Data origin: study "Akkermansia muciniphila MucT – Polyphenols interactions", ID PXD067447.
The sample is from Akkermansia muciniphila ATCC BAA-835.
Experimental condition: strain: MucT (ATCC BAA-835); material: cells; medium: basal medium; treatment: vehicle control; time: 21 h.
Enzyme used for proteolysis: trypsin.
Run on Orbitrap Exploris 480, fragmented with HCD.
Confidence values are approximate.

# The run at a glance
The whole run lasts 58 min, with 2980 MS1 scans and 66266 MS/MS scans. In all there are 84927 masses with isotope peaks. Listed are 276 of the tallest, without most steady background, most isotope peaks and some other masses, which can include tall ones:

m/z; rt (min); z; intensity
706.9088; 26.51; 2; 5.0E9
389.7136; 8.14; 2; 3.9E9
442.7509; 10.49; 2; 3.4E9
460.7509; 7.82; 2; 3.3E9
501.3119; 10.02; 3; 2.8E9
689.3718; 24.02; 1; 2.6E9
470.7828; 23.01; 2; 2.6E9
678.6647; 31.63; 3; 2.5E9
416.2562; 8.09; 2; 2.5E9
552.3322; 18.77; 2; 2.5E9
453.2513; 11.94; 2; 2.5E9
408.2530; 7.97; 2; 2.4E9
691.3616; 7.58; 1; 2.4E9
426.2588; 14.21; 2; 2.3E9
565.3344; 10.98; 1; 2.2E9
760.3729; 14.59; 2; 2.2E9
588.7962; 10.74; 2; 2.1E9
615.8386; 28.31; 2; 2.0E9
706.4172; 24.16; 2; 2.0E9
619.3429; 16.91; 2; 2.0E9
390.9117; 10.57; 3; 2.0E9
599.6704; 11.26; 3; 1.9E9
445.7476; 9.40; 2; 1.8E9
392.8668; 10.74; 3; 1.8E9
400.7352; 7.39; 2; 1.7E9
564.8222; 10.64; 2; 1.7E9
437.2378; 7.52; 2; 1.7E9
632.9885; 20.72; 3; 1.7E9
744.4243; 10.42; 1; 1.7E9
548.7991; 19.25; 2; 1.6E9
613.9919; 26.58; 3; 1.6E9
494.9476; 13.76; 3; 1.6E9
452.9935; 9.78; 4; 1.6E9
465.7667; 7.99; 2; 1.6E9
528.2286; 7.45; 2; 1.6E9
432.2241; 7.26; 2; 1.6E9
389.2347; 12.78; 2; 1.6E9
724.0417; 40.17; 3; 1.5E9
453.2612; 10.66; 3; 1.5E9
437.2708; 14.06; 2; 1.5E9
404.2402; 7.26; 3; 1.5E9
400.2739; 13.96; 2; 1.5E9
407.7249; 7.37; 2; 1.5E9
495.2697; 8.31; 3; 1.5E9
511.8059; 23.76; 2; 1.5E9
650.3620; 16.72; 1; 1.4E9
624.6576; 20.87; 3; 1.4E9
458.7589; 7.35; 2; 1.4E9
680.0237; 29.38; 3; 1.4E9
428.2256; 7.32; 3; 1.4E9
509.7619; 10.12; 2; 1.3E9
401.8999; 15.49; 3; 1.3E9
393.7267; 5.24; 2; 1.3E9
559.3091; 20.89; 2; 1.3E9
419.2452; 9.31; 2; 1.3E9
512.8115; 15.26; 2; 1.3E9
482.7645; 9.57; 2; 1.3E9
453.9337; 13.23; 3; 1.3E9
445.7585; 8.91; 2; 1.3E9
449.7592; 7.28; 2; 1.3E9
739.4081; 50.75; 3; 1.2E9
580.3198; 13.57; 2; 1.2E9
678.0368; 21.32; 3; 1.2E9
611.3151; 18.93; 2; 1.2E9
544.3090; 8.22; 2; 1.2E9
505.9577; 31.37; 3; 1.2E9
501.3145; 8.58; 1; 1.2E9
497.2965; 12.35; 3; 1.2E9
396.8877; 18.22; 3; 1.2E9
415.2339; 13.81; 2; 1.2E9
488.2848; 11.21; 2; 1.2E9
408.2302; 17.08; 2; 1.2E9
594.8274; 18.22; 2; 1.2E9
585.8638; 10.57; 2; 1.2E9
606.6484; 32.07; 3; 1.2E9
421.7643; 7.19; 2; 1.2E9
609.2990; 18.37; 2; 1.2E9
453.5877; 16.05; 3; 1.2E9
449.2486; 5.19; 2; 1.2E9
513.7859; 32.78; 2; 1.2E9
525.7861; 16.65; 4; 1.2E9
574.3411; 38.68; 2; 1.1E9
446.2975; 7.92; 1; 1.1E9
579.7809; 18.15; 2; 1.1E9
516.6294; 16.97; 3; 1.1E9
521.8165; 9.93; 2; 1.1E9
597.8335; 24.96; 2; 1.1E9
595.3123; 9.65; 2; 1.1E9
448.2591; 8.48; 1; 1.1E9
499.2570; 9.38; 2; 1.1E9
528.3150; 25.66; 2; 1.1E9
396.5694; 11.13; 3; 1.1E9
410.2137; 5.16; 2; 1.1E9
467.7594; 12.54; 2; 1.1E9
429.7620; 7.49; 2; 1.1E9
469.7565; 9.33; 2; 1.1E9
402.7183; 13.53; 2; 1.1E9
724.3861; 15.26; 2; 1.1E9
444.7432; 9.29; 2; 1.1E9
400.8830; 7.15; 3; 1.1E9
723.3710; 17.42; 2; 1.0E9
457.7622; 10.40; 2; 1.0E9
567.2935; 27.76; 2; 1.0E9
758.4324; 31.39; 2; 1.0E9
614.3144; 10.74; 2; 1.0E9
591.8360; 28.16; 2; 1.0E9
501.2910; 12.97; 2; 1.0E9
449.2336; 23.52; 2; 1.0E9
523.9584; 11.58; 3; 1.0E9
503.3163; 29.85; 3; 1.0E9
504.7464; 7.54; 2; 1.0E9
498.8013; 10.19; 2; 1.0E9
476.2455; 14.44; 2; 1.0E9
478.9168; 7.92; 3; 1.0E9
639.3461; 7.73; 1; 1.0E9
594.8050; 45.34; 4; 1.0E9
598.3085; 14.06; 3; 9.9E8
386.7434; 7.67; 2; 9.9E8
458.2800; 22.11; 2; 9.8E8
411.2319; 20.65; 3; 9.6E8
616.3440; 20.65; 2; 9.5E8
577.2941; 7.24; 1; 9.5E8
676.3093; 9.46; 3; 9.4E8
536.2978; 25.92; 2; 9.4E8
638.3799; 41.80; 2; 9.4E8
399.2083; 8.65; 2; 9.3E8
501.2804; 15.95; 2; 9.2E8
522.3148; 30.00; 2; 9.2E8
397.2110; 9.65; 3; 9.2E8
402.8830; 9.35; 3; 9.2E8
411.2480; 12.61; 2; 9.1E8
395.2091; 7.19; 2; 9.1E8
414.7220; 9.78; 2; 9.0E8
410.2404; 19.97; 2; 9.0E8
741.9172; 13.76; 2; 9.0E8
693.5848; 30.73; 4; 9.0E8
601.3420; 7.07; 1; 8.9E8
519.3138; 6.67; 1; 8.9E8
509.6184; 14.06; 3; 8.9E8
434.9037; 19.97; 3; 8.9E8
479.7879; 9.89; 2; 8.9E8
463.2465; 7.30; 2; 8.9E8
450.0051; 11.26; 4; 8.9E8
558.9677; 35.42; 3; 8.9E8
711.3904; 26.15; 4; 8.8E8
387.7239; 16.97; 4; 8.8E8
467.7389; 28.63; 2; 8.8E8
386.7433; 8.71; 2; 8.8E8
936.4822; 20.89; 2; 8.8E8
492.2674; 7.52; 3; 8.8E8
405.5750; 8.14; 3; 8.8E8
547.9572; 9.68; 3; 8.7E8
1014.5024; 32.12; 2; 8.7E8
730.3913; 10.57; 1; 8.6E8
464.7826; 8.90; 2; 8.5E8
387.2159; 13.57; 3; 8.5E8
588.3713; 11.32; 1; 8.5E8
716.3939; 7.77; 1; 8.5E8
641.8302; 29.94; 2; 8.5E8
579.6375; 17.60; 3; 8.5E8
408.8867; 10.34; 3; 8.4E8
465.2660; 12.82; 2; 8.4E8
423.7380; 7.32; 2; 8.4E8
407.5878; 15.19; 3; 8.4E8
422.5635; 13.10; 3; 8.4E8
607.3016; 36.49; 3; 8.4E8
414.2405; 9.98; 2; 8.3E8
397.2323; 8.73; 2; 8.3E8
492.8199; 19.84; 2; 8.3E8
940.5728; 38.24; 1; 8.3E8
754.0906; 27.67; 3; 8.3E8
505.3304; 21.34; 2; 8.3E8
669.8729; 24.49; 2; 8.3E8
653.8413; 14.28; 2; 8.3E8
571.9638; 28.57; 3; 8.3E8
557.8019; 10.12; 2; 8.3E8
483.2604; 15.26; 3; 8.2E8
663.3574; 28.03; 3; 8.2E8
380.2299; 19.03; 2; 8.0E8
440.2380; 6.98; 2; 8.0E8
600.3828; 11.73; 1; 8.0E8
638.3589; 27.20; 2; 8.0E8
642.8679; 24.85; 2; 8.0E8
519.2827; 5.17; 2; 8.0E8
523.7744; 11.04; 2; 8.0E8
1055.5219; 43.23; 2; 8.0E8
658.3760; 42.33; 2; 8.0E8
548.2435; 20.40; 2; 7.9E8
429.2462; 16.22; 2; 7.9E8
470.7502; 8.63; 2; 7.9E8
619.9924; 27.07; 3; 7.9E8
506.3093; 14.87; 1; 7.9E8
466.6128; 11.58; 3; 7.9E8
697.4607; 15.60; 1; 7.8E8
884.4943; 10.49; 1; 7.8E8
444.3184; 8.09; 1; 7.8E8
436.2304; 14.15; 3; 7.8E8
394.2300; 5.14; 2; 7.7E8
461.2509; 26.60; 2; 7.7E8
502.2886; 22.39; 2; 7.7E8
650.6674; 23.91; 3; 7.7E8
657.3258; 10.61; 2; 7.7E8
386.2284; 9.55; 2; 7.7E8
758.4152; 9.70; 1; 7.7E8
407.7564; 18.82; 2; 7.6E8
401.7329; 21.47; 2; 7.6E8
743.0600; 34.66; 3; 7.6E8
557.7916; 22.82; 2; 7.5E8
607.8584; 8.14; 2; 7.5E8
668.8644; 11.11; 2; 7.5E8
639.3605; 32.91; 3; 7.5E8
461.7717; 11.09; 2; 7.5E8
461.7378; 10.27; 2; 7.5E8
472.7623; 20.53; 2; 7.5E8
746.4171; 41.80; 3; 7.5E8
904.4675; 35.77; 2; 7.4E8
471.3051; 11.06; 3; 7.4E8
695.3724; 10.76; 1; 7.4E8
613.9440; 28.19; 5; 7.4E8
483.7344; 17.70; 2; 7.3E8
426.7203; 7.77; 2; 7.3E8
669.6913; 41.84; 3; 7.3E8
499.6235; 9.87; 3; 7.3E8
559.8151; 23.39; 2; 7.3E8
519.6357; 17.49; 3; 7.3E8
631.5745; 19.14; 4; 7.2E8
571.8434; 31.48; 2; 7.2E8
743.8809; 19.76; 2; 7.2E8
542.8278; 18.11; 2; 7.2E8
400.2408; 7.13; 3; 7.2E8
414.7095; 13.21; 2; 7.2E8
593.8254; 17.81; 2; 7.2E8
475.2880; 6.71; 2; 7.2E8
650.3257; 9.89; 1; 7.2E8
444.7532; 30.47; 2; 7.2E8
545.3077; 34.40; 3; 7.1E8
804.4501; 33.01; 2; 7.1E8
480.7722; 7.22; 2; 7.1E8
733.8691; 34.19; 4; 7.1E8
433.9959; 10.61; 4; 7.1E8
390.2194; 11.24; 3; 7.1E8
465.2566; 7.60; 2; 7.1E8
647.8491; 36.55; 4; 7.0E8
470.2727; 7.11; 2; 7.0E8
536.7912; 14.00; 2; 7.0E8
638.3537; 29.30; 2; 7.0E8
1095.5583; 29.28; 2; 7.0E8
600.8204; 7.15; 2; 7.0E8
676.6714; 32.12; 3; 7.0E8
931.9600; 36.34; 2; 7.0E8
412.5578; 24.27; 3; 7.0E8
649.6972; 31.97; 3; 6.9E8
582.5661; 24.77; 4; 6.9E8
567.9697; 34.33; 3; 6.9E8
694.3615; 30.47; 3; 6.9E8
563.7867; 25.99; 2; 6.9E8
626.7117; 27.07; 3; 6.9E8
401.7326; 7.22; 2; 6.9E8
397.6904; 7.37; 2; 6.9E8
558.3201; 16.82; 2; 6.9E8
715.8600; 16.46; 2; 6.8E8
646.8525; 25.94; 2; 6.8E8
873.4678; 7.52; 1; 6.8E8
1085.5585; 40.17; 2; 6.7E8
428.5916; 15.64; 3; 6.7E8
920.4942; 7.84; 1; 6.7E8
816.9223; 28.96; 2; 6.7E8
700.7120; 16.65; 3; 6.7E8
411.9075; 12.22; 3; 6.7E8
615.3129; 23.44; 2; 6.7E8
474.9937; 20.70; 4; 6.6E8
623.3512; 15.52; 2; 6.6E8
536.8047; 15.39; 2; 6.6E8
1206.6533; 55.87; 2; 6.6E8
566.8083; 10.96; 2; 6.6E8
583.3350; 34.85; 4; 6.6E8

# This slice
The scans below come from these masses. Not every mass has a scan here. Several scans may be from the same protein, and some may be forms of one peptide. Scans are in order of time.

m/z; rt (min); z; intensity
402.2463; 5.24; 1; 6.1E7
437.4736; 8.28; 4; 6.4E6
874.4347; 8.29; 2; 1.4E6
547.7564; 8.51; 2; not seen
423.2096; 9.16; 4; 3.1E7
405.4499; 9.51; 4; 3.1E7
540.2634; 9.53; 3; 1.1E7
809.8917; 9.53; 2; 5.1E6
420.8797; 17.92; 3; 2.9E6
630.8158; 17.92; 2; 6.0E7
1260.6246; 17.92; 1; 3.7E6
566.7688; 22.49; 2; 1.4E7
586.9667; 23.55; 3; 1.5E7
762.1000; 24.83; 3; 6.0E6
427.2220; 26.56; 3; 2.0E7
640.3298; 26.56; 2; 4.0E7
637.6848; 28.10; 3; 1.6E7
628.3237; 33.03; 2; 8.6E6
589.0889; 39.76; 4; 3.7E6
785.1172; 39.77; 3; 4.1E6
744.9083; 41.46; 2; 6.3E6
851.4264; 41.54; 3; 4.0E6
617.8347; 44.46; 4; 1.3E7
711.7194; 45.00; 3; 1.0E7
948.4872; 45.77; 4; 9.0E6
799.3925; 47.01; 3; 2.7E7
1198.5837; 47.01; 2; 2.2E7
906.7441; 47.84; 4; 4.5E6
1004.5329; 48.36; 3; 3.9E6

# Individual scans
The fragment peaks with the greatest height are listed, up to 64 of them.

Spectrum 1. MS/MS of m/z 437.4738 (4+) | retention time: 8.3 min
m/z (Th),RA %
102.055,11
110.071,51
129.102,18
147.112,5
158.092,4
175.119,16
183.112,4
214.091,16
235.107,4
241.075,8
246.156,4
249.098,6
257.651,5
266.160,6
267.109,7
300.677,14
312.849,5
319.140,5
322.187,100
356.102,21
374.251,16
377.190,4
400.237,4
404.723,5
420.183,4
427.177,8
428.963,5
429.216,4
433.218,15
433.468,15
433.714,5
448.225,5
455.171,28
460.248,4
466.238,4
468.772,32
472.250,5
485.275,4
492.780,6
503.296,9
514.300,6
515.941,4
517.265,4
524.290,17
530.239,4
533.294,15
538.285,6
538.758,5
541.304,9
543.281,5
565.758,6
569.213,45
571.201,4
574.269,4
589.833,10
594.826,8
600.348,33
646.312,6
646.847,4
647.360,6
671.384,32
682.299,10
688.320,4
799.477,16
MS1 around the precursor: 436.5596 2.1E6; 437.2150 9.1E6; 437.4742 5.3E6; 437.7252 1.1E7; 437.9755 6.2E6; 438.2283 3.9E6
Call: HCDVNIEHKAPEARK
How sure: confident, 99%
Protein: Iron-sulfur cluster carrier protein (Amuc_2037, B2UP76)
Assignments:
* 102.06 = immonium E
* 110.07 = immonium H
* 129.10 = y1-H2O
* 147.11 = y1
* 241.08 = b2
* 249.10 = int(EH-H2O)
* 266.16 = int(HK)
* 267.11 = int(EH)
* 300.68 = y5 2+
* 312.85 = y8 3+
* 356.10 = b3
* 374.25 = y3
* 427.18 = a4
* 433.22 = prec-NH3 4+
* 433.47 = prec-NH3 4+ iso1
* 455.17 = b4
* 466.24 = int(EHKA)
* 468.77 = y8 2+
* 503.30 = y4
* 524.29 = y9-H2O 2+
* 530.24 = b9-NH3 2+
* 533.29 = y9 2+
* 565.76 = b10-NH3 2+
* 569.21 = b5
* 574.27 = b10 2+
* 589.83 = y10 2+
* 600.35 = y5
* 671.38 = y6
* 682.30 = b6
* 799.48 = y7

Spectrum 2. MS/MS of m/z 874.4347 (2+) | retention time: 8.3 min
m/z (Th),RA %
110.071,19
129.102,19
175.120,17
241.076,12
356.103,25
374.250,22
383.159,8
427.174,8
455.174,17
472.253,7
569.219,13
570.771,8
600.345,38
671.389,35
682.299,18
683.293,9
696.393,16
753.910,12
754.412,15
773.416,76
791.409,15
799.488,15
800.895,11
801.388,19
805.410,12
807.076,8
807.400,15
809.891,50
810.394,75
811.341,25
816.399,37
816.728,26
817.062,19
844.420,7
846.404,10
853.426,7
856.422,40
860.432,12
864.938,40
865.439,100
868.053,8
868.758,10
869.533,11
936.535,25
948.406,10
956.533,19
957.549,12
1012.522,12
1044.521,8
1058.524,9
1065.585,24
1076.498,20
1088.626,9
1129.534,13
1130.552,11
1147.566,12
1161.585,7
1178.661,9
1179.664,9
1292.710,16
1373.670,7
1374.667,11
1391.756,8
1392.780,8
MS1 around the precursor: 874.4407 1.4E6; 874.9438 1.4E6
Call: HCDVNIEHKAPEARK selected as M+1
How sure: probable, 90%
Protein: Iron-sulfur cluster carrier protein (Amuc_2037, B2UP76)
Assignments:
* 110.07 = immonium H
* 129.10 = y1-H2O
* 241.08 = b2
* 356.10 = b3
* 374.25 = y3
* 427.17 = a4
* 455.17 = b4
* 569.22 = b5
* 600.35 = y5
* 671.39 = y6
* 682.30 = b6
* 696.39 = y12 2+
* 753.91 = y13 2+
* 754.41 = y13 2+ iso1
* 799.49 = y7
* 800.90 = b14 2+
* 805.41 = y14 2+
* 811.34 = b7
* 864.94 = prec-H2O 2+
* 865.44 = prec-NH3 2+
* 936.54 = y8
* 948.41 = b8
* 1065.59 = y9
* 1076.50 = b9
* 1129.53 = b10-H2O
* 1178.66 = y10
* 1179.66 = y10 iso1
* 1292.71 = y11
* 1391.76 = y12

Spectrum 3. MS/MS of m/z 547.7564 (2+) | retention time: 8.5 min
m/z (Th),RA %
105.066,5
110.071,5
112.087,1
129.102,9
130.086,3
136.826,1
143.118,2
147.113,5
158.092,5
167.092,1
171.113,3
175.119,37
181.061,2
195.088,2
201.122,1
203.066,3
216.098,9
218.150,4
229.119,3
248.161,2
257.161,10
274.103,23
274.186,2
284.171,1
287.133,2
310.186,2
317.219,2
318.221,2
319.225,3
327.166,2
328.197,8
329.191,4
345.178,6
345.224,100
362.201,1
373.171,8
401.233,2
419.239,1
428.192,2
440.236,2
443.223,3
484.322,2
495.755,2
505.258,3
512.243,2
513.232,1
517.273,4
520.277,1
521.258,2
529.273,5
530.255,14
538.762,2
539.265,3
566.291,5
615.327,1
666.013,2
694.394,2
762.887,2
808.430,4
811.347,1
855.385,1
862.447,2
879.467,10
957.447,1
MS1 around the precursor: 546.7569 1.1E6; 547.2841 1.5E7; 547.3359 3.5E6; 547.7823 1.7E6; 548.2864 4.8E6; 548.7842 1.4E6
Call: HCDVNIEHK
How sure: probable, 90%
Protein: Iron-sulfur cluster carrier protein (Amuc_2037, B2UP76)
Assignments:
* 110.07 = immonium H
* 129.10 = y1-H2O
* 130.09 = y1-NH3
* 147.11 = y1
* 284.17 = y2
* 811.35 = b7
* 957.45 = y8

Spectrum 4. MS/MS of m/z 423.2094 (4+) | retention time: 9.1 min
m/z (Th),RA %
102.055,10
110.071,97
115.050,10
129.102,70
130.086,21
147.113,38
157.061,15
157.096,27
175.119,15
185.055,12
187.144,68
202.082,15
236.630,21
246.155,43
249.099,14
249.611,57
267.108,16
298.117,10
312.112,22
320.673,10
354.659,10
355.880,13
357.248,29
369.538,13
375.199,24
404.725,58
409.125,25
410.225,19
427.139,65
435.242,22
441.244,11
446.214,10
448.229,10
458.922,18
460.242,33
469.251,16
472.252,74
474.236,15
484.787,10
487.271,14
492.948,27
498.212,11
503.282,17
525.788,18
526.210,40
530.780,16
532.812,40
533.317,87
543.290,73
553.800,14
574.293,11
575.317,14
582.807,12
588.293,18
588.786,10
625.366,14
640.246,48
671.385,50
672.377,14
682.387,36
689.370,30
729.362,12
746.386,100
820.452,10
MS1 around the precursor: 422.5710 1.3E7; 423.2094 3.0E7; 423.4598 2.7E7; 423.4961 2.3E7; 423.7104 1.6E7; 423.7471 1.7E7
Call: HC(pam)DVNIEHKAPEAR
How sure: likely, 75%
Protein: Iron-sulfur cluster carrier protein (Amuc_2037, B2UP76), if the peptide is right
Assignments:
* 102.06 = immonium E
* 110.07 = immonium H
* 175.12 = y1
* 236.63 = y4 2+
* 246.16 = y2
* 249.10 = int(EH-H2O)
* 267.11 = int(EH)
* 312.11 = b2
* 375.20 = y3
* 404.73 = y7 2+
* 409.13 = b3-H2O
* 427.14 = b3
* 460.24 = y12 3+
* 469.25 = y8 2+
* 472.25 = y4
* 498.21 = a4
* 525.79 = y9 2+
* 526.21 = b4
* 543.29 = y5
* 574.29 = y10-NH3 2+
* 582.81 = y10 2+
* 640.25 = b5
* 671.39 = y6

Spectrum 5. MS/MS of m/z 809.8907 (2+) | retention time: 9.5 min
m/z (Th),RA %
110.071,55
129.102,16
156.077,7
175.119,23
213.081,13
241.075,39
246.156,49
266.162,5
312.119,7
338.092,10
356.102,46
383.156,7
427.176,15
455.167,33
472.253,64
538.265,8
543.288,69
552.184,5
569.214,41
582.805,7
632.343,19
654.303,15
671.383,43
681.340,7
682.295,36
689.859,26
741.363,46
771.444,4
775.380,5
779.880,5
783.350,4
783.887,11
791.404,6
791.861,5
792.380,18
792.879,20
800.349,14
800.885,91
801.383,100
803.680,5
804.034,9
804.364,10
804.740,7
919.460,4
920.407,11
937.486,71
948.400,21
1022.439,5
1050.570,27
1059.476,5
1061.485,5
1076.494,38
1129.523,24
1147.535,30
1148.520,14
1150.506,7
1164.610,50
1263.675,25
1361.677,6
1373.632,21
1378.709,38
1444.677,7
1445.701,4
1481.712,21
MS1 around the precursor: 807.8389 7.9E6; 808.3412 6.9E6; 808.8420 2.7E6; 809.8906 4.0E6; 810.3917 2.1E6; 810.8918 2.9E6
Compared with scan 1, this peptide measures about 128.10 Da lighter. Recurring here: scan 1's b2, b3, b4, b5 and b6. Moved by the same mass: scan 1's y3 to 246.16 (y2 here), y5 to 472.25 (y4 here), y6 to 543.29 (y5 here), y7 to 671.38 (y6 here).
Call: HCDVNIEHKAPEAR
How sure: confident, 99%
Protein: Iron-sulfur cluster carrier protein (Amuc_2037, B2UP76)
Assignments:
* 110.07 = immonium H
* 175.12 = y1
* 213.08 = a2
* 241.08 = b2
* 246.16 = y2
* 266.16 = int(HK)
* 338.09 = b3-H2O
* 356.10 = b3
* 427.18 = a4
* 455.17 = b4
* 472.25 = y4
* 543.29 = y5
* 552.18 = b5-NH3
* 569.21 = b5
* 582.81 = y10 2+
* 632.34 = y11 2+
* 654.30 = a6
* 671.38 = y6
* 681.34 = y12-NH3 2+
* 682.30 = b6
* 689.86 = y12 2+
* 741.36 = y13 2+
* 800.89 = prec-H2O 2+
* 801.38 = prec-NH3 2+
* 920.41 = a8
* 937.49 = y8
* 948.40 = b8
* 1050.57 = y9
* 1059.48 = b9-NH3
* 1076.49 = b9
* 1129.52 = b10-H2O
* 1147.54 = b10
* 1164.61 = y10
* 1263.68 = y11
* 1361.68 = y12-NH3
* 1373.63 = b12
* 1378.71 = y12
* 1481.71 = y13

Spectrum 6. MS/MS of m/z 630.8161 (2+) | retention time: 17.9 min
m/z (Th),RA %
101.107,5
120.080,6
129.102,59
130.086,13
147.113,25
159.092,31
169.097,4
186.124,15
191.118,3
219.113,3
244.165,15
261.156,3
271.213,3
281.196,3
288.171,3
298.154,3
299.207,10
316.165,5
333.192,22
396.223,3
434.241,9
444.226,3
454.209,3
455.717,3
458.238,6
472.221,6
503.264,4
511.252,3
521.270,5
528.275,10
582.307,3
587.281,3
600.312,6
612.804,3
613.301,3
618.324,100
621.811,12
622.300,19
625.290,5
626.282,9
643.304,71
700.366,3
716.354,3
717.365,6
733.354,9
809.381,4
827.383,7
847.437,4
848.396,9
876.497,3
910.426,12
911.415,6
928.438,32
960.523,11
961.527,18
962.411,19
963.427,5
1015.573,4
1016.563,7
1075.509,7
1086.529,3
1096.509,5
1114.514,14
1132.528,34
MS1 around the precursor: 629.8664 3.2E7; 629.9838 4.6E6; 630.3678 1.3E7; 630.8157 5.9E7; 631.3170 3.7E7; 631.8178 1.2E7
Call: KGINDDPSTWK
How sure: confident, 99%
Protein: Iron-sulfur cluster carrier protein (Amuc_2037, B2UP76)
Assignments:
* 101.11 = a1
* 129.10 = y1-H2O
* 130.09 = y1-NH3
* 147.11 = y1
* 159.09 = immonium W
* 169.10 = b2-NH3
* 186.12 = b2
* 271.21 = a3
* 281.20 = b3-H2O
* 299.21 = b3
* 316.17 = y2-NH3
* 333.19 = y2
* 396.22 = b4-NH3
* 434.24 = y3
* 455.72 = b9-H2O 2+
* 472.22 = int(PSTW)
* 503.26 = y4-H2O
* 511.25 = b5-NH3
* 521.27 = y4
* 528.28 = b5
* 600.31 = y5-H2O
* 618.32 = y5
* 621.81 = prec-H2O 2+
* 622.30 = prec-NH3 2+
* 625.29 = b6-H2O
* 626.28 = b6-NH3
* 643.30 = b6
* 733.35 = y6
* 809.38 = b8-H2O
* 827.38 = b8
* 910.43 = b9-H2O
* 911.42 = b9-NH3
* 928.44 = b9
* 962.41 = y8
* 1075.51 = y9
* 1096.51 = b10-H2O
* 1114.51 = b10
* 1132.53 = y10

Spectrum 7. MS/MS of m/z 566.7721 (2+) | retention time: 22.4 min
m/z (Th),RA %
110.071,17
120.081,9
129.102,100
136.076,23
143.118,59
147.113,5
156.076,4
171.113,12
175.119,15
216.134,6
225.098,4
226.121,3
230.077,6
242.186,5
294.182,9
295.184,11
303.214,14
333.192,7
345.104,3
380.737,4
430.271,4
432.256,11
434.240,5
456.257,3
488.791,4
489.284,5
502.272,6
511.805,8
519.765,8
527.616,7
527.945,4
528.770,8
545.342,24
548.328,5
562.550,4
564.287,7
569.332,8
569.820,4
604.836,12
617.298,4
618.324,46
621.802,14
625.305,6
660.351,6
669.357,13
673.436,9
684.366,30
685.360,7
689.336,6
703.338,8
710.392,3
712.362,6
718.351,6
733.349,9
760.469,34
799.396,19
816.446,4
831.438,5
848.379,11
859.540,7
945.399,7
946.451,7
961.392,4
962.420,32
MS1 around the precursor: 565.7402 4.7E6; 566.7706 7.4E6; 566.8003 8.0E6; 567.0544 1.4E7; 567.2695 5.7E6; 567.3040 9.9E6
Relative to scan 6, the neutral mass is about 128.09 Da lighter. Shared peaks include that scan's y1, y2, y3, y5, y6 and y8.
Call: GINDDPSTWK
How sure: probable, 90%
Protein: Iron-sulfur cluster carrier protein (Amuc_2037, B2UP76)
Assignments:
* 129.10 = y1-H2O
* 143.12 = a2
* 147.11 = y1
* 171.11 = b2
* 333.19 = y2
* 345.10 = int(NDD)
* 434.24 = y3
* 618.32 = y5
* 733.35 = y6
* 848.38 = y7
* 945.40 = y8-NH3
* 962.42 = y8

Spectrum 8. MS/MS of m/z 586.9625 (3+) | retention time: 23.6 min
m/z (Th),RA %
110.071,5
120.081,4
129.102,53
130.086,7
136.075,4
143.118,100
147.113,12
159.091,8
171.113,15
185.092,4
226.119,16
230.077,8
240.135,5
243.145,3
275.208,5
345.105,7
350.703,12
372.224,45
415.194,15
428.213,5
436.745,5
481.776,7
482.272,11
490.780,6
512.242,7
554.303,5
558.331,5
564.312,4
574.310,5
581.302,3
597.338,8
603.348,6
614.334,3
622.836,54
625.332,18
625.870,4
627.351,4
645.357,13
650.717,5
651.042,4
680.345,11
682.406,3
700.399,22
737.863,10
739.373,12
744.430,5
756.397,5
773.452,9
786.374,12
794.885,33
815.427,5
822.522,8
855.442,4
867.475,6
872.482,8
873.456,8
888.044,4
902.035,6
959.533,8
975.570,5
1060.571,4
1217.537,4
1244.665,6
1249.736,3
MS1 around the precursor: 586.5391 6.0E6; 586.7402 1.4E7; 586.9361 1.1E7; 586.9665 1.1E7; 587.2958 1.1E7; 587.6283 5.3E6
Compared with scan 7, the neutral mass is about 626.34 Da heavier. Shared peaks include scan 7's b2 and y1. Moved by the same mass: that scan's y2 to 959.53 (y9 here), y3 to 1060.57 (y10 here), y5 to 1244.67 (y12 here).
Call: GINDDPSTWKSSVPGAK
How sure: confident, 99%
Protein: Iron-sulfur cluster carrier protein (Amuc_2037, B2UP76)
Assignments:
* 129.10 = y1-H2O
* 130.09 = y1-NH3
* 143.12 = a2
* 147.11 = y1
* 159.09 = immonium W
* 171.11 = b2
* 185.09 = int(PS)
* 226.12 = int(PGA)
* 230.08 = int(ND)
* 345.11 = int(NDD)
* 372.22 = y4
* 574.31 = y11 2+
* 622.84 = y12 2+
* 627.35 = y7-H2O
* 645.36 = y7
* 680.35 = y13 2+
* 737.86 = y14 2+
* 773.45 = y8
* 786.37 = y15-NH3 2+
* 794.89 = y15 2+
* 959.53 = y9
* 1060.57 = y10
* 1244.67 = y12

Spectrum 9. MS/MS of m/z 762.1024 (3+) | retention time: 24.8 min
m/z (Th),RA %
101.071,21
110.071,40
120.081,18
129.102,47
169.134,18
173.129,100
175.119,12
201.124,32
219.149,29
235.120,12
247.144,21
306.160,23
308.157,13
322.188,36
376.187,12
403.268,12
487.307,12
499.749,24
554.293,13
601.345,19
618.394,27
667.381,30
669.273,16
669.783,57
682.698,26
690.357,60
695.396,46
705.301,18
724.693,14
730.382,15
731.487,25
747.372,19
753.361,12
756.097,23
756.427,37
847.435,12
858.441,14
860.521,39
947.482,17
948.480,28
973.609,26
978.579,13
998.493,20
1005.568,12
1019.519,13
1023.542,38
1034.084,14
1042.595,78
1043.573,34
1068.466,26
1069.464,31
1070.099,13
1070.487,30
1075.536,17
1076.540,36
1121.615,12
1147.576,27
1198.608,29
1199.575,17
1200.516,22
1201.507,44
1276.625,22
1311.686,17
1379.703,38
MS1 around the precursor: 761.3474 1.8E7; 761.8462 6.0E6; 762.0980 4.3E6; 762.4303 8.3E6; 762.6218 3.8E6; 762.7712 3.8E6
Call: TVPVRNLSSDELLELSKKQK
How sure: probable, 90%
Protein: Phosphoribosylformylglycinamidine synthase subunit PurL (purL, B2UP02)
Assignments:
* 101.07 = immonium Q
* 129.10 = y1-H2O
* 173.13 = a2
* 201.12 = b2
* 403.27 = y3
* 487.31 = y8 2+
* 618.39 = y5
* 667.38 = b6
* 695.40 = y18 3+
* 731.49 = y6
* 756.10 = prec-H2O 3+
* 756.43 = prec-NH3 3+
* 860.52 = y7
* 973.61 = y8
* 1005.57 = b18 2+
* 1034.08 = y18-NH3 2+
* 1042.60 = y18 2+
* 1198.61 = b11
* 1311.69 = b12
Probably co-isolated: QTSIGTPVTIQKTPLPVPEAQKIPPAQQQESGGRKP/5 at m/z 762.22, with y6 601.35, y7 730.38, y8 858.44, y13 1379.70

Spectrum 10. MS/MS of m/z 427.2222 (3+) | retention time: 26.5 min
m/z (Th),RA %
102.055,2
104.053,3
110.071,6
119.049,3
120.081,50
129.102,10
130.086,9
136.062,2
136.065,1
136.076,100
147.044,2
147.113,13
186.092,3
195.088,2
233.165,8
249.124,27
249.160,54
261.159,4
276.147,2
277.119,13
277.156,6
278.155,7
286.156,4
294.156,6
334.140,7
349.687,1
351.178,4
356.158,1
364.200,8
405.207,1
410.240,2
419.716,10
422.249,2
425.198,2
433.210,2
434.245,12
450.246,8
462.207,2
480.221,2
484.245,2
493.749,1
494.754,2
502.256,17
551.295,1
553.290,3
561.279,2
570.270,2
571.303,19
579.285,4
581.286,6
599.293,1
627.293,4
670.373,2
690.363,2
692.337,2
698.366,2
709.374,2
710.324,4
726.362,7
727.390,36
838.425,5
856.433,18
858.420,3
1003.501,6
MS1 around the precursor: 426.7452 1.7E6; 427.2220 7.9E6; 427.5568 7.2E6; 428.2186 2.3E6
Call: YIFEGVHGVMK
How sure: confident, 99%
Protein: Iron-sulfur cluster carrier protein (Amuc_2037, B2UP76)
Assignments:
* 102.06 = immonium E
* 104.05 = immonium M
* 110.07 = immonium H
* 120.08 = immonium F
* 129.10 = y1-H2O
* 130.09 = y1-NH3
* 136.08 = immonium Y
* 147.11 = y1
* 195.09 = int(HG)
* 233.17 = int(IF-CO)
* 249.12 = int(FE-CO)
* 249.16 = a2
* 261.16 = int(IF)
* 277.12 = int(FE)
* 277.16 = b2
* 278.16 = y2
* 286.16 = y5 2+
* 294.16 = int(GVH)
* 334.14 = int(FEG)
* 351.18 = int(GVHG)
* 364.20 = y7 2+
* 419.72 = y8-H2O 2+
* 425.20 = int(HGVM)
* 433.21 = int(FEGV)
* 434.25 = y4
* 493.75 = y9-NH3 2+
* 502.26 = y9 2+
* 571.30 = y5
* 670.37 = y6
* 727.39 = y7
* 838.43 = y8-H2O
* 856.43 = y8
* 1003.50 = y9

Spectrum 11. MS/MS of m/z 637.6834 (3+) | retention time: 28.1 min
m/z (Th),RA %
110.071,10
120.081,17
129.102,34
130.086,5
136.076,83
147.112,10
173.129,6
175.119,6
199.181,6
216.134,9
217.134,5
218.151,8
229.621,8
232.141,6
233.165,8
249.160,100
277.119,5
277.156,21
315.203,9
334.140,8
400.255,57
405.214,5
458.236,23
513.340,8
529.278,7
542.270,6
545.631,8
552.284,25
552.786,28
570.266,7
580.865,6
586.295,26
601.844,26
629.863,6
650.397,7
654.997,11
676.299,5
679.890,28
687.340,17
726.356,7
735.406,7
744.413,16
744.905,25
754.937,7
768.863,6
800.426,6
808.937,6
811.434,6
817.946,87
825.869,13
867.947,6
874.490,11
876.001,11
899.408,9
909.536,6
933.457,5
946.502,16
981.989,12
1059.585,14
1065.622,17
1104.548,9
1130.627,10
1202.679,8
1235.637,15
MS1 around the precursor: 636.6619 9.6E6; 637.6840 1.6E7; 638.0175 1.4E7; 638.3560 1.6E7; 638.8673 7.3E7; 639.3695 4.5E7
Compared with scan 10, the neutral mass is about 631.38 Da heavier. Shared peaks include that scan's b2 and y1. Moved by the same mass, divided by the ion's charge: that scan's y2 to 909.54 (y8 here), y4 to 1065.62 (y10 here), y5 to 1202.68 (y11 here), y5 2+ to 601.84 (y11 2+ here), y7 2+ to 679.89 (y13 2+ here).
Call: YIFEGVHGVMKHLPGVK
How sure: confident, 99%
Protein: Iron-sulfur cluster carrier protein (Amuc_2037, B2UP76)
Assignments:
* 110.07 = immonium H
* 120.08 = immonium F
* 129.10 = y1-H2O
* 130.09 = y1-NH3
* 136.08 = immonium Y
* 147.11 = y1
* 249.16 = a2
* 277.12 = int(FE)
* 277.16 = b2
* 334.14 = int(FEG)
* 400.26 = y4
* 513.34 = y5
* 545.63 = y15 3+
* 601.84 = y11 2+
* 650.40 = y6
* 679.89 = y13 2+
* 735.41 = y14-H2O 2+
* 744.41 = y14 2+
* 808.94 = y15-H2O 2+
* 817.95 = y15 2+
* 874.49 = y16 2+
* 909.54 = y8
* 1065.62 = y10
* 1202.68 = y11
Probably co-isolated: SKVPLKDELAKGEIIELTGAPEGR/4 at m/z 638.36, with y1 175.12, b2 216.13, y2 232.14, b3 315.20, y4 458.24, y6 586.30, y7 687.34, y8 800.43

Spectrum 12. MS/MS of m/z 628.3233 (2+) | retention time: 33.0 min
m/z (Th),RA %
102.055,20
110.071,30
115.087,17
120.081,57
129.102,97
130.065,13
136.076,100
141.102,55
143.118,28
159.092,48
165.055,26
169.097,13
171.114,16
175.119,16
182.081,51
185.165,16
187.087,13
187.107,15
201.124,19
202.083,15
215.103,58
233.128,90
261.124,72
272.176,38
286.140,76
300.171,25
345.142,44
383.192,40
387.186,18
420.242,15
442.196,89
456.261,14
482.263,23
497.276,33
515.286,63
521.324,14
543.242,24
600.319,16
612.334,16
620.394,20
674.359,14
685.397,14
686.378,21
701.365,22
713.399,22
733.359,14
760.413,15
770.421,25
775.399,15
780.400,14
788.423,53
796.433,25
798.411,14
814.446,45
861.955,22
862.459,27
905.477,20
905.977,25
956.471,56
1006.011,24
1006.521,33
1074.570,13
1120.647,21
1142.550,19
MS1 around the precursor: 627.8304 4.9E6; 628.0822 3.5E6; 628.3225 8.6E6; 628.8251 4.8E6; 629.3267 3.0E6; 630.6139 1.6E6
Call: LWKDGLTPYY
How sure: confident, 99%
Protein: Phosphoribosylformylglycinamidine synthase subunit PurL (purL, B2UP02)
Assignments:
* 136.08 = immonium Y
* 159.09 = immonium W
* 182.08 = y1
* 272.18 = a2
* 286.14 = int(DGL)
* 300.17 = b2
* 345.14 = y2
* 387.19 = int(DGLT)
* 442.20 = y3
* 456.26 = b8 2+
* 543.24 = y4
* 600.32 = b5
* 713.40 = b6
* 796.43 = b7-H2O
* 814.45 = b7
* 956.47 = y8
* 1074.57 = b9
* 1142.55 = y9

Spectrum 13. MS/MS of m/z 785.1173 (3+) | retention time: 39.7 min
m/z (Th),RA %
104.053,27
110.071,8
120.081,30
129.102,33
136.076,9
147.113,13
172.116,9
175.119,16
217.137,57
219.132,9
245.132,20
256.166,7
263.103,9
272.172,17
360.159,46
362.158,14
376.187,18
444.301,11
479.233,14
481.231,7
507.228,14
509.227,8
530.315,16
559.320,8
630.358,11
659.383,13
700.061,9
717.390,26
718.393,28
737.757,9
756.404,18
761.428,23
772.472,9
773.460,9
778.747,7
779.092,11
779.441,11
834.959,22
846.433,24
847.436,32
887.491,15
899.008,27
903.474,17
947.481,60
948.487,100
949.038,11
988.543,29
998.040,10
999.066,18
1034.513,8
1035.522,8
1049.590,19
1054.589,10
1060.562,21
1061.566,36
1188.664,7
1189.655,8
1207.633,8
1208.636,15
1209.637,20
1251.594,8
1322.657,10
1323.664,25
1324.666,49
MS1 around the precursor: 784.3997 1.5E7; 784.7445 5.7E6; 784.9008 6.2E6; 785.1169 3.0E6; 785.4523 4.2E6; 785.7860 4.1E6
Call: AALTTVKFPGFSRDIVSFGLVK
How sure: probable, 90%
Protein: Iron-sulfur cluster carrier protein (Amuc_2037, B2UP76)
Assignments:
* 120.08 = immonium F
* 129.10 = y1-H2O
* 147.11 = y1
* 256.17 = b3
* 700.06 = y19 3+
* 737.76 = y20 3+
* 761.43 = y14 2+
* 779.44 = prec-NH3 3+
* 834.96 = y15 2+
* 899.01 = y16 2+
* 998.04 = b19 2+
* 999.07 = y18 2+
* 1049.59 = y19 2+
* 1054.59 = b20 2+
Probably co-isolated: MIDFLTESADVVAR/2 at m/z 783.90, with y1 175.12, b2 245.13, b3 360.16, b4 507.23, y5 559.32, y6 630.36, y7 717.39, y8 846.43, y9 947.48, y10 1060.56, y11 1207.63, y12 1322.66

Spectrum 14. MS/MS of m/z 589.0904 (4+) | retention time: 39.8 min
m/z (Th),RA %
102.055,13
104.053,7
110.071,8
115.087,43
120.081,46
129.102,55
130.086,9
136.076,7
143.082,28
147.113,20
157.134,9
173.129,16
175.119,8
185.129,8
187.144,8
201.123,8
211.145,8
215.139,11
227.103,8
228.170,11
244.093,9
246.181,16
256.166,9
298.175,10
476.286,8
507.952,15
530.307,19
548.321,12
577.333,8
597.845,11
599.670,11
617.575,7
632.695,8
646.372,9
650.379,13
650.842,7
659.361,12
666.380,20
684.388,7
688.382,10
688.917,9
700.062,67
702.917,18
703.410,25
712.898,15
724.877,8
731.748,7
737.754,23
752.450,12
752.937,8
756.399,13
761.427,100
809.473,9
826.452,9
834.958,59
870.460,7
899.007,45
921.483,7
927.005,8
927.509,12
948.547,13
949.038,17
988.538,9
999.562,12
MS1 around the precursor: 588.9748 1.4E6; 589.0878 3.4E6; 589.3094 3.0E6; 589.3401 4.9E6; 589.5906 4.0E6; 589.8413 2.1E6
Same neutral mass as scan 13, in a different charge state and at about the same time. Shared peaks include that scan's b3, y1, y14 2+, y15 2+, y16 2+, y19 3+ and y20 3+.
Call: AALTTVKFPGFSRDIVSFGLVK
How sure: confident, 99%
Protein: Iron-sulfur cluster carrier protein (Amuc_2037, B2UP76)
Assignments:
* 115.09 = a2
* 120.08 = immonium F
* 129.10 = y1-H2O
* 130.09 = y1-NH3
* 143.08 = b2
* 147.11 = y1
* 157.13 = int(AL-CO)
* 173.13 = int(TV-CO)
* 185.13 = int(AL)
* 187.14 = int(LT-CO)
* 201.12 = int(TV)
* 215.14 = int(LT)
* 228.17 = a3
* 246.18 = y2
* 256.17 = b3
* 476.29 = int(TVKF)
* 507.95 = y14 3+
* 599.67 = y16 3+
* 632.70 = y17 3+
* 666.38 = y18 3+
* 684.39 = y12 2+
* 700.06 = y19 3+
* 712.90 = y13 2+
* 737.75 = y20 3+
* 761.43 = y14 2+
* 826.45 = y15-NH3 2+
* 834.96 = y15 2+
* 899.01 = y16 2+
* 948.55 = y17 2+

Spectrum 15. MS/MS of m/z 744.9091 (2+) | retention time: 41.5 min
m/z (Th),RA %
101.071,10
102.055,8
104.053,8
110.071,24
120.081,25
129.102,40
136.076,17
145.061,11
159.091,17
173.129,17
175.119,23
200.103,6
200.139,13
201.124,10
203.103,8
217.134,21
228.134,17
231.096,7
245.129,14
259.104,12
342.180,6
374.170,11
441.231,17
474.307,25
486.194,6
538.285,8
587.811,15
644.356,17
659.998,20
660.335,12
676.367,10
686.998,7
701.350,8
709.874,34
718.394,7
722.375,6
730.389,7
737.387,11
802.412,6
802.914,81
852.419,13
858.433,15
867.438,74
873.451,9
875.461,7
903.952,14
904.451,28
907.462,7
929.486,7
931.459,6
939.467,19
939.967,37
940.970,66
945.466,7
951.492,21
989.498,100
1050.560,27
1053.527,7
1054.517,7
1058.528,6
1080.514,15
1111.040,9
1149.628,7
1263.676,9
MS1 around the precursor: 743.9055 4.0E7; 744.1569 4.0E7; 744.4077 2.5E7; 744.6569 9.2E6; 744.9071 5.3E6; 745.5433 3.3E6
Call: no reliable match

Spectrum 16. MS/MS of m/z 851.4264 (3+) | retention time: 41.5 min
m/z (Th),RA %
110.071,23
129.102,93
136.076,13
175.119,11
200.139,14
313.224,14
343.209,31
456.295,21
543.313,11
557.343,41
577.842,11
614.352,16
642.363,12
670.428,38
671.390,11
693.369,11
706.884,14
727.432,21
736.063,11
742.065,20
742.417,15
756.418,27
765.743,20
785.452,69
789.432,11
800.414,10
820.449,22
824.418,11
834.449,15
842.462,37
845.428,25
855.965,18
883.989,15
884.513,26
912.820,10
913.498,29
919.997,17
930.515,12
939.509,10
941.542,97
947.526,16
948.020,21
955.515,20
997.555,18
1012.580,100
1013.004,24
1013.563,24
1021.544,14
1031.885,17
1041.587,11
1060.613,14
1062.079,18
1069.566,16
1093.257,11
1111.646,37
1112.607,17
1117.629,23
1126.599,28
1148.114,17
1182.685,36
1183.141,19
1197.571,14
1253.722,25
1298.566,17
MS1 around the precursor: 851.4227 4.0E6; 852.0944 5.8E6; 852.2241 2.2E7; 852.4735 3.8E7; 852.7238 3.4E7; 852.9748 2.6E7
Call: RSNSLLYLIGHTEDEMGGSVFAR
How sure: probable, 90%
Protein: Phosphoribosylformylglycinamidine synthase subunit PurL (purL, B2UP02)
Assignments:
* 110.07 = immonium H
* 136.08 = immonium Y
* 175.12 = y1
* 671.39 = b6
* 693.37 = y7
* 800.41 = b14 2+
* 824.42 = y8
* 834.45 = b7
* 845.43 = prec-H2O 3+
* 930.52 = b8-NH3
* 947.53 = b8
* 1060.61 = b9
* 1117.63 = b10
* 1298.57 = y12
Probably co-isolated: KAITEALDAKLEEVQAQADKAAVAGVDLTLPAR/4 at m/z 852.22, with b2 200.14, b3 313.22, y3 343.21, y4 456.30, b5 543.31, y5 557.34, b6 614.35, y6 670.43, b7 727.43, y7 785.45, b8 842.46, b9 913.50, y9 941.54, y10 1012.58, y11 1111.65, y12 1182.69, y13 1253.72

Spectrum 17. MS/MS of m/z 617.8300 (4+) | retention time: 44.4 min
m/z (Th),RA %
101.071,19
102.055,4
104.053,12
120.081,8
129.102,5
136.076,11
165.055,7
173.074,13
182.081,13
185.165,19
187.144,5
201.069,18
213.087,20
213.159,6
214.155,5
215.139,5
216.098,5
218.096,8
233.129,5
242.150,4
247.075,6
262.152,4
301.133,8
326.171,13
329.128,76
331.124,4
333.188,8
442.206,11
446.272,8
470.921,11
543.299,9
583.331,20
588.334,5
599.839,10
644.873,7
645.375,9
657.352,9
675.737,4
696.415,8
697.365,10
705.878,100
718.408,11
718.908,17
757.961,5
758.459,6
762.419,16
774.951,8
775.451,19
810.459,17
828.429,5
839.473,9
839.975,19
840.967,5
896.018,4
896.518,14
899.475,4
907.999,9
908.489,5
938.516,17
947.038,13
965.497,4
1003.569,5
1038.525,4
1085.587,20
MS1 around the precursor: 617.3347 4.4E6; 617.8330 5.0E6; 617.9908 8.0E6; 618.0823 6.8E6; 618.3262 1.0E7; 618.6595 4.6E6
Call: VLDCDIANLKKLWKDGLTPYY
How sure: possible, 60%
Protein: Phosphoribosylformylglycinamidine synthase subunit PurL (purL, B2UP02), if the peptide is right
Assignments:
* 136.08 = immonium Y
* 182.08 = y1
* 185.17 = a2
* 213.16 = b2
* 442.21 = y3
* 1085.59 = b10

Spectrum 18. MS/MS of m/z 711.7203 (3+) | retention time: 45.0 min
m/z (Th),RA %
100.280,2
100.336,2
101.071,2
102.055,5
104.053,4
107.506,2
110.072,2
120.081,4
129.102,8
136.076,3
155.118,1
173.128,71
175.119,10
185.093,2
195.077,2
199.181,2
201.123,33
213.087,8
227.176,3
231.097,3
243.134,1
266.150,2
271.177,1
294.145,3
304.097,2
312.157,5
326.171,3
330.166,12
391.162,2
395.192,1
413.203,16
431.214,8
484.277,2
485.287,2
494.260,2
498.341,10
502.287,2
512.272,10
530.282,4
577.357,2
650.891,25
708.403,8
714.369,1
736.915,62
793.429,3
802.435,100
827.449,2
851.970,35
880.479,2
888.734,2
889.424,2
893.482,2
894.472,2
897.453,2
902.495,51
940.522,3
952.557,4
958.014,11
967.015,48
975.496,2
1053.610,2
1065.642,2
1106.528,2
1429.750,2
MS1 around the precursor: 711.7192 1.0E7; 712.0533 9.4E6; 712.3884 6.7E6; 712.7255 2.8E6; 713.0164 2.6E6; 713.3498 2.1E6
Call: SLETVMGDFAIVSREPIIR
How sure: confident, 99%
Protein: Phosphoribosylformylglycinamidine synthase subunit PurL (purL, B2UP02)
Assignments:
* 102.06 = immonium E
* 104.05 = immonium M
* 120.08 = immonium F
* 173.13 = a2
* 175.12 = y1
* 199.18 = int(II-CO)
* 201.12 = b2
* 213.09 = int(ET-H2O)
* 227.18 = int(II)
* 231.10 = int(ET)
* 243.13 = int(LE)
* 271.18 = y2-NH3
* 304.10 = int(MGD)
* 312.16 = b3-H2O
* 330.17 = b3
* 391.16 = int(GDFA)
* 413.20 = b4-H2O
* 431.21 = b4
* 498.34 = y4
* 502.29 = a5
* 512.27 = b5-H2O
* 530.28 = b5
* 577.36 = y10 2+
* 650.89 = y11 2+
* 708.40 = y12 2+
* 736.92 = y13 2+
* 793.43 = y14-H2O 2+
* 802.44 = y14 2+
* 851.97 = y15 2+
* 893.48 = y16-H2O 2+
* 902.50 = y16 2+
* 952.56 = y8-NH3
* 958.01 = y17-H2O 2+
* 967.02 = y17 2+
* 1065.64 = y9-NH3

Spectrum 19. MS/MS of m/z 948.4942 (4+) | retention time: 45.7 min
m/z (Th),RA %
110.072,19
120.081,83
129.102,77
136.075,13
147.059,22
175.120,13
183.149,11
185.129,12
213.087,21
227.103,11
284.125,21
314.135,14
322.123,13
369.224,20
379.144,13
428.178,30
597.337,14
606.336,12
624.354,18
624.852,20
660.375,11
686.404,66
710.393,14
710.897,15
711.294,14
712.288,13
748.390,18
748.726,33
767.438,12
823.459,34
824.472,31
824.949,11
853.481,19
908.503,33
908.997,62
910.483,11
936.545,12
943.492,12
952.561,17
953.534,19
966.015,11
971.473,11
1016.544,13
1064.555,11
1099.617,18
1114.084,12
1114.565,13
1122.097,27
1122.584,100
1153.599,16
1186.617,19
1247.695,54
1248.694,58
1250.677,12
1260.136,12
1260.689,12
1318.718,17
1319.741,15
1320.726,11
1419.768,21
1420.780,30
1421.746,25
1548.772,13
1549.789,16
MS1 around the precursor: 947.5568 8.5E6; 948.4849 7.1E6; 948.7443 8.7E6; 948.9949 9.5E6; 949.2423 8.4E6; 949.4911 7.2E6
Call: GAKPIASLDVFC(pam)FGAPDTNPADITAPDVIHPLGIMR
How sure: unlikely, 35%
Protein: Phosphoribosylformylglycinamidine synthase subunit PurL (purL, B2UP02), if the peptide is right
Assignments:
* 110.07 = immonium H
* 120.08 = b3-H2O 2+
* 175.12 = y1
* 284.13 = int(APD)
* 314.14 = int(PDT)
* 379.14 = int(C(pam)FG)
* 428.18 = int(PDTN)
* 624.35 = y11 2+
* 624.85 = y11 2+ iso1
* 686.40 = y6
* 710.39 = y13 2+
* 710.90 = y13 2+ iso1
* 748.39 = y21 3+
* 748.73 = y21 3+ iso1
* 823.46 = y7
* 853.48 = b9
* 908.50 = y17 2+
* 909.00 = y17 2+ iso1
* 936.55 = y8
* 952.56 = b10
* 1064.56 = y20-H2O 2+
* 1099.62 = b11
* 1122.10 = y21 2+
* 1247.70 = y11
* 1248.69 = y11 iso1
* 1318.72 = y12
* 1419.77 = y13
* 1420.78 = y13 iso1
* 1548.77 = b15
* 1549.79 = b15 iso1

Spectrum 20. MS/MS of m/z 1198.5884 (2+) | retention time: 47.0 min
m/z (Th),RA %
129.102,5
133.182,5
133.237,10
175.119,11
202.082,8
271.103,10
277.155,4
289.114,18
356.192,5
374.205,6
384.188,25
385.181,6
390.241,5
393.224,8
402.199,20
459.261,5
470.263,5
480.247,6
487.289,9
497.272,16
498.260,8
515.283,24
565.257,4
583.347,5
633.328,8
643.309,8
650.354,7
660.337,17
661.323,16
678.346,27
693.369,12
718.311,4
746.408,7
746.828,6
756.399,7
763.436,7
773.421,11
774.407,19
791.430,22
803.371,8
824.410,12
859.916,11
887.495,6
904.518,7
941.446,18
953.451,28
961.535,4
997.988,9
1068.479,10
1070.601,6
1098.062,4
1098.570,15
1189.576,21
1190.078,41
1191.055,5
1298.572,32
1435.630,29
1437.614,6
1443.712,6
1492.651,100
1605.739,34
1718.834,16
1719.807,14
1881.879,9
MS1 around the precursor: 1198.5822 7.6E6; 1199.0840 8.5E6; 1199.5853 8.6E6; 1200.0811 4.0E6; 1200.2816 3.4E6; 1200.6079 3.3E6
Against scan 16, the neutral mass is about 156.10 Da lighter. Recurring here: that scan's y1, y7, y8 and y12. Moved by the same mass: scan 16's b6 to 515.28 (b5 here), b7 to 678.35 (b6 here), b8 to 791.43 (b7 here), b9 to 904.52 (b8 here), b10 to 961.54 (b9 here).
Call: SNSLLYLIGHTEDEMGGSVFAR
How sure: confident, 99%
Protein: Phosphoribosylformylglycinamidine synthase subunit PurL (purL, B2UP02)
Assignments:
* 175.12 = y1
* 202.08 = b2
* 271.10 = b3-H2O
* 277.16 = int(LY)
* 289.11 = b3
* 374.21 = a4
* 384.19 = b4-H2O
* 390.24 = int(LLY)
* 393.22 = y3
* 402.20 = b4
* 487.29 = a5
* 497.27 = b5-H2O
* 498.26 = b5-NH3
* 515.28 = b5
* 650.35 = a6
* 660.34 = b6-H2O
* 661.32 = b6-NH3
* 678.35 = b6
* 693.37 = y7
* 746.83 = y14 2+
* 763.44 = a7
* 773.42 = b7-H2O
* 774.41 = b7-NH3
* 791.43 = b7
* 803.37 = y15 2+
* 824.41 = y8
* 859.92 = y16 2+
* 887.50 = b8-NH3
* 904.52 = b8
* 941.45 = y17 2+
* 953.45 = y9
* 961.54 = b9
* 997.99 = y18 2+
* 1068.48 = y10
* 1189.58 = prec-H2O 2+
* 1190.08 = prec-NH3 2+
* 1298.57 = y12
* 1435.63 = y13
* 1443.71 = b13
* 1492.65 = y14
* 1605.74 = y15
* 1881.88 = y17

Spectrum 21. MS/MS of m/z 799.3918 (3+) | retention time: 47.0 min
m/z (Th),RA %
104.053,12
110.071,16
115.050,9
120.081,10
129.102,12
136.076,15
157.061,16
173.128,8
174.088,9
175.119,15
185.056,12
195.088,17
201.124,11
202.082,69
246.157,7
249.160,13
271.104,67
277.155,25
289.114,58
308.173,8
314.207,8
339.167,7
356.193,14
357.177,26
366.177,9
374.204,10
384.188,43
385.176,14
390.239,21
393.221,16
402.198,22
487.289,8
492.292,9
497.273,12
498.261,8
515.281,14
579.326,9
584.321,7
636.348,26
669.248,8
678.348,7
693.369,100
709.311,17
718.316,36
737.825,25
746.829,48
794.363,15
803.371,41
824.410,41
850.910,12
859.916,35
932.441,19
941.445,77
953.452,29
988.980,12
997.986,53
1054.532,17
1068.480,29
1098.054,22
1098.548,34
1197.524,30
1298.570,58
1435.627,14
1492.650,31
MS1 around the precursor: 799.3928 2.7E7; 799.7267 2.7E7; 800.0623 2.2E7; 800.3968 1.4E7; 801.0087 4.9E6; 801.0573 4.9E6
The same neutral mass as scan 20, in a different charge state and at about the same time. The peaks in common include scan 20's y12, y13, y14, y14 2+, y15 2+, y16 2+, y17 2+ and y18 2+.
Call: SNSLLYLIGHTEDEMGGSVFAR
How sure: confident, 99%
Protein: Phosphoribosylformylglycinamidine synthase subunit PurL (purL, B2UP02)
Assignments:
* 104.05 = immonium M
* 110.07 = immonium H
* 115.05 = int(GG)
* 120.08 = immonium F
* 136.08 = immonium Y
* 173.13 = int(SL-CO)
* 174.09 = a2
* 175.12 = y1
* 185.06 = b2-NH3
* 195.09 = int(GH)
* 201.12 = int(SL)
* 202.08 = b2
* 246.16 = y2
* 249.16 = int(LY-CO)
* 271.10 = b3-H2O
* 277.16 = int(LY)
* 289.11 = b3
* 308.17 = int(IGH)
* 314.21 = int(SLL)
* 374.20 = a4
* 384.19 = b4-H2O
* 385.18 = b4-NH3
* 390.24 = int(LLY)
* 393.22 = y3
* 402.20 = b4
* 487.29 = a5
* 492.29 = y4
* 497.27 = b5-H2O
* 498.26 = b5-NH3
* 515.28 = b5
* 579.33 = y5
* 636.35 = y6
* 678.35 = b6
* 693.37 = y7
* 709.31 = y13-H2O 2+
* 718.32 = y13 2+
* 737.83 = y14-H2O 2+
* 746.83 = y14 2+
* 794.36 = y15-H2O 2+
* 803.37 = y15 2+
* 824.41 = y8
* 850.91 = y16-H2O 2+
* 859.92 = y16 2+
* 932.44 = y17-H2O 2+
* 941.45 = y17 2+
* 953.45 = y9
* 988.98 = y18-H2O 2+
* 997.99 = y18 2+
* 1054.53 = y19 2+
* 1068.48 = y10
* 1098.05 = y20 2+
* 1098.55 = y20 2+ iso1
* 1197.52 = y11
* 1298.57 = y12
* 1435.63 = y13
* 1492.65 = y14

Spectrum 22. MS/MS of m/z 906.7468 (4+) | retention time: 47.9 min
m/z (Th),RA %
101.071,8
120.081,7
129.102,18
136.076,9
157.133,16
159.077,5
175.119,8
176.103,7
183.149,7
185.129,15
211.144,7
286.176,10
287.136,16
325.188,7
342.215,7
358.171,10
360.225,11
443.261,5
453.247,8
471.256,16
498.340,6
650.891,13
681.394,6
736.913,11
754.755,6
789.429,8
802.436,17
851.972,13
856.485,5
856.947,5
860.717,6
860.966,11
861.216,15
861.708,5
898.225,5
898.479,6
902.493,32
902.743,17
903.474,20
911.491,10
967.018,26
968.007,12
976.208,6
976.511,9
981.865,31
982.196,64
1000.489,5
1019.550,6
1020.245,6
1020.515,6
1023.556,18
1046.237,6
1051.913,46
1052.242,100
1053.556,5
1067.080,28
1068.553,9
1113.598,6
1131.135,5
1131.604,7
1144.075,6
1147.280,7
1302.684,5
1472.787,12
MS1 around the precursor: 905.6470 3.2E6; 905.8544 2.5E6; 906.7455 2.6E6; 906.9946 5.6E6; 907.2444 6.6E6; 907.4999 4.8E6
Against scan 18, the neutral mass is about 1490.82 Da heavier. Shared peaks include that scan's y1, y4, y11 2+, y13 2+, y14 2+, y15 2+, y16 2+ and y17 2+.
Call: ALTGQPLPDKDLNKSLETVMGDFAIVSREPIIR
How sure: confident, 99%
Protein: Phosphoribosylformylglycinamidine synthase subunit PurL (purL, B2UP02)
Assignments:
* 101.07 = immonium Q
* 120.08 = immonium F
* 157.13 = a2
* 159.08 = int(TG)
* 175.12 = y1
* 183.15 = int(PL-CO)
* 185.13 = b2
* 211.14 = int(PL)
* 286.18 = b3
* 287.14 = int(TGQ)
* 325.19 = b4-H2O
* 443.26 = a5
* 453.25 = b5-H2O
* 471.26 = b5
* 498.34 = y4
* 650.89 = y11 2+
* 681.39 = b7
* 736.91 = y13 2+
* 802.44 = y14 2+
* 851.97 = y15 2+
* 860.72 = y31 4+
* 860.97 = y31 4+ iso1
* 861.22 = y31 4+ iso2
* 902.49 = y16 2+
* 967.02 = y17 2+
* 981.87 = y26 3+
* 982.20 = y26 3+ iso1
* 1019.55 = y27 3+
* 1023.56 = y18 2+
* 1051.91 = y28 3+
* 1052.24 = y28 3+ iso1
* 1067.08 = y19 2+
* 1113.60 = y30 3+
* 1147.28 = y31 3+

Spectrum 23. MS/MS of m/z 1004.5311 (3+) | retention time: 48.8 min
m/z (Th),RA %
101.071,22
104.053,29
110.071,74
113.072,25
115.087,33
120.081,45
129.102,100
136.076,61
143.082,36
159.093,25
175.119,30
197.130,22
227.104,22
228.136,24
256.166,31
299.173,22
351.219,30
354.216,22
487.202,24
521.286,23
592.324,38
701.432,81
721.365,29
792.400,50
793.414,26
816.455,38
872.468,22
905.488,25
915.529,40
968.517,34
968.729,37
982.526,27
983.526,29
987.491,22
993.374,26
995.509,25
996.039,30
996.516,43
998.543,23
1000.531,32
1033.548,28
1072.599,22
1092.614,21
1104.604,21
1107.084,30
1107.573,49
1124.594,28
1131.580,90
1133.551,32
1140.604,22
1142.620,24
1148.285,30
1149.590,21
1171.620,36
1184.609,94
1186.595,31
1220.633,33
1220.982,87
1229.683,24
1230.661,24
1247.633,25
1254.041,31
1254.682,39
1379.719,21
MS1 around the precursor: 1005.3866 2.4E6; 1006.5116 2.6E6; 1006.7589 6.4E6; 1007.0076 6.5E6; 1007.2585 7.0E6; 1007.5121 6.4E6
Call: unidentified

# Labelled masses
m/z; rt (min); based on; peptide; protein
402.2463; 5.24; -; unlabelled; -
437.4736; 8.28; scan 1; HCDVNIEHKAPEARK; Iron-sulfur cluster carrier protein (B2UP76)
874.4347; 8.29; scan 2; HCDVNIEHKAPEARK selected as M+1; Iron-sulfur cluster carrier protein (B2UP76)
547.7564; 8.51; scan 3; HCDVNIEHK; Iron-sulfur cluster carrier protein (B2UP76)
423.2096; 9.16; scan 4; HC(pam)DVNIEHKAPEAR (uncertain); Iron-sulfur cluster carrier protein (B2UP76), if the peptide is right
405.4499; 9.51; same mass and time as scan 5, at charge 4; HCDVNIEHKAPEAR; Iron-sulfur cluster carrier protein (B2UP76)
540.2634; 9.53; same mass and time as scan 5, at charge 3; HCDVNIEHKAPEAR; Iron-sulfur cluster carrier protein (B2UP76)
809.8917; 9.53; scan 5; HCDVNIEHKAPEAR; Iron-sulfur cluster carrier protein (B2UP76)
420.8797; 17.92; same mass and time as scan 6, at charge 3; KGINDDPSTWK; Iron-sulfur cluster carrier protein (B2UP76)
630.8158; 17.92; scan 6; KGINDDPSTWK; Iron-sulfur cluster carrier protein (B2UP76)
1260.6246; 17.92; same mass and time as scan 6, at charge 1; KGINDDPSTWK; Iron-sulfur cluster carrier protein (B2UP76)
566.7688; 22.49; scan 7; GINDDPSTWK; Iron-sulfur cluster carrier protein (B2UP76)
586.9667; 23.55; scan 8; GINDDPSTWKSSVPGAK; Iron-sulfur cluster carrier protein (B2UP76)
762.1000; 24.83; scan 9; TVPVRNLSSDELLELSKKQK; purL
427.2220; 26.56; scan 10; YIFEGVHGVMK; Iron-sulfur cluster carrier protein (B2UP76)
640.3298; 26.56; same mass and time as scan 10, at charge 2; YIFEGVHGVMK; Iron-sulfur cluster carrier protein (B2UP76)
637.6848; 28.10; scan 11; YIFEGVHGVMKHLPGVK; Iron-sulfur cluster carrier protein (B2UP76)
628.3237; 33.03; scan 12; LWKDGLTPYY; purL
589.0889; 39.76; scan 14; AALTTVKFPGFSRDIVSFGLVK; Iron-sulfur cluster carrier protein (B2UP76)
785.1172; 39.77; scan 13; AALTTVKFPGFSRDIVSFGLVK; Iron-sulfur cluster carrier protein (B2UP76)
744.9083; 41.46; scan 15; unlabelled; -
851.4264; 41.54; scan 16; RSNSLLYLIGHTEDEMGGSVFAR; purL
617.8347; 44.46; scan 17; VLDCDIANLKKLWKDGLTPYY (uncertain); purL, if the peptide is right
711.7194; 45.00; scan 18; SLETVMGDFAIVSREPIIR; purL
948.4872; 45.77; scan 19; GAKPIASLDVFC(pam)FGAPDTNPADITAPDVIHPLGIMR (only a guess); purL, if the peptide is right
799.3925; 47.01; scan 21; SNSLLYLIGHTEDEMGGSVFAR; purL
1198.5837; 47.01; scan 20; SNSLLYLIGHTEDEMGGSVFAR; purL
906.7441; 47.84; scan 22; ALTGQPLPDKDLNKSLETVMGDFAIVSREPIIR; purL
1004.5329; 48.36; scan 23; unlabelled; -

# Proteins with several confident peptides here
- Scans 1, 2, 3, 5, 6, 7, 8, 10, 11, 13 and 14: 9 peptides of Iron-sulfur cluster carrier protein (Amuc_2037, B2UP76). These scans cover residues 14-35 and 61-109 of its 358 residues. Scan 4 may belong here too.
- Scans 9, 12, 16, 18, 20, 21 and 22: 6 peptides of Phosphoribosylformylglycinamidine synthase subunit PurL (purL, B2UP02). These scans cover residues 8-27, 435-467, 628-650 and 791-800 of its 800 residues. Scans 17 and 19 may belong here too.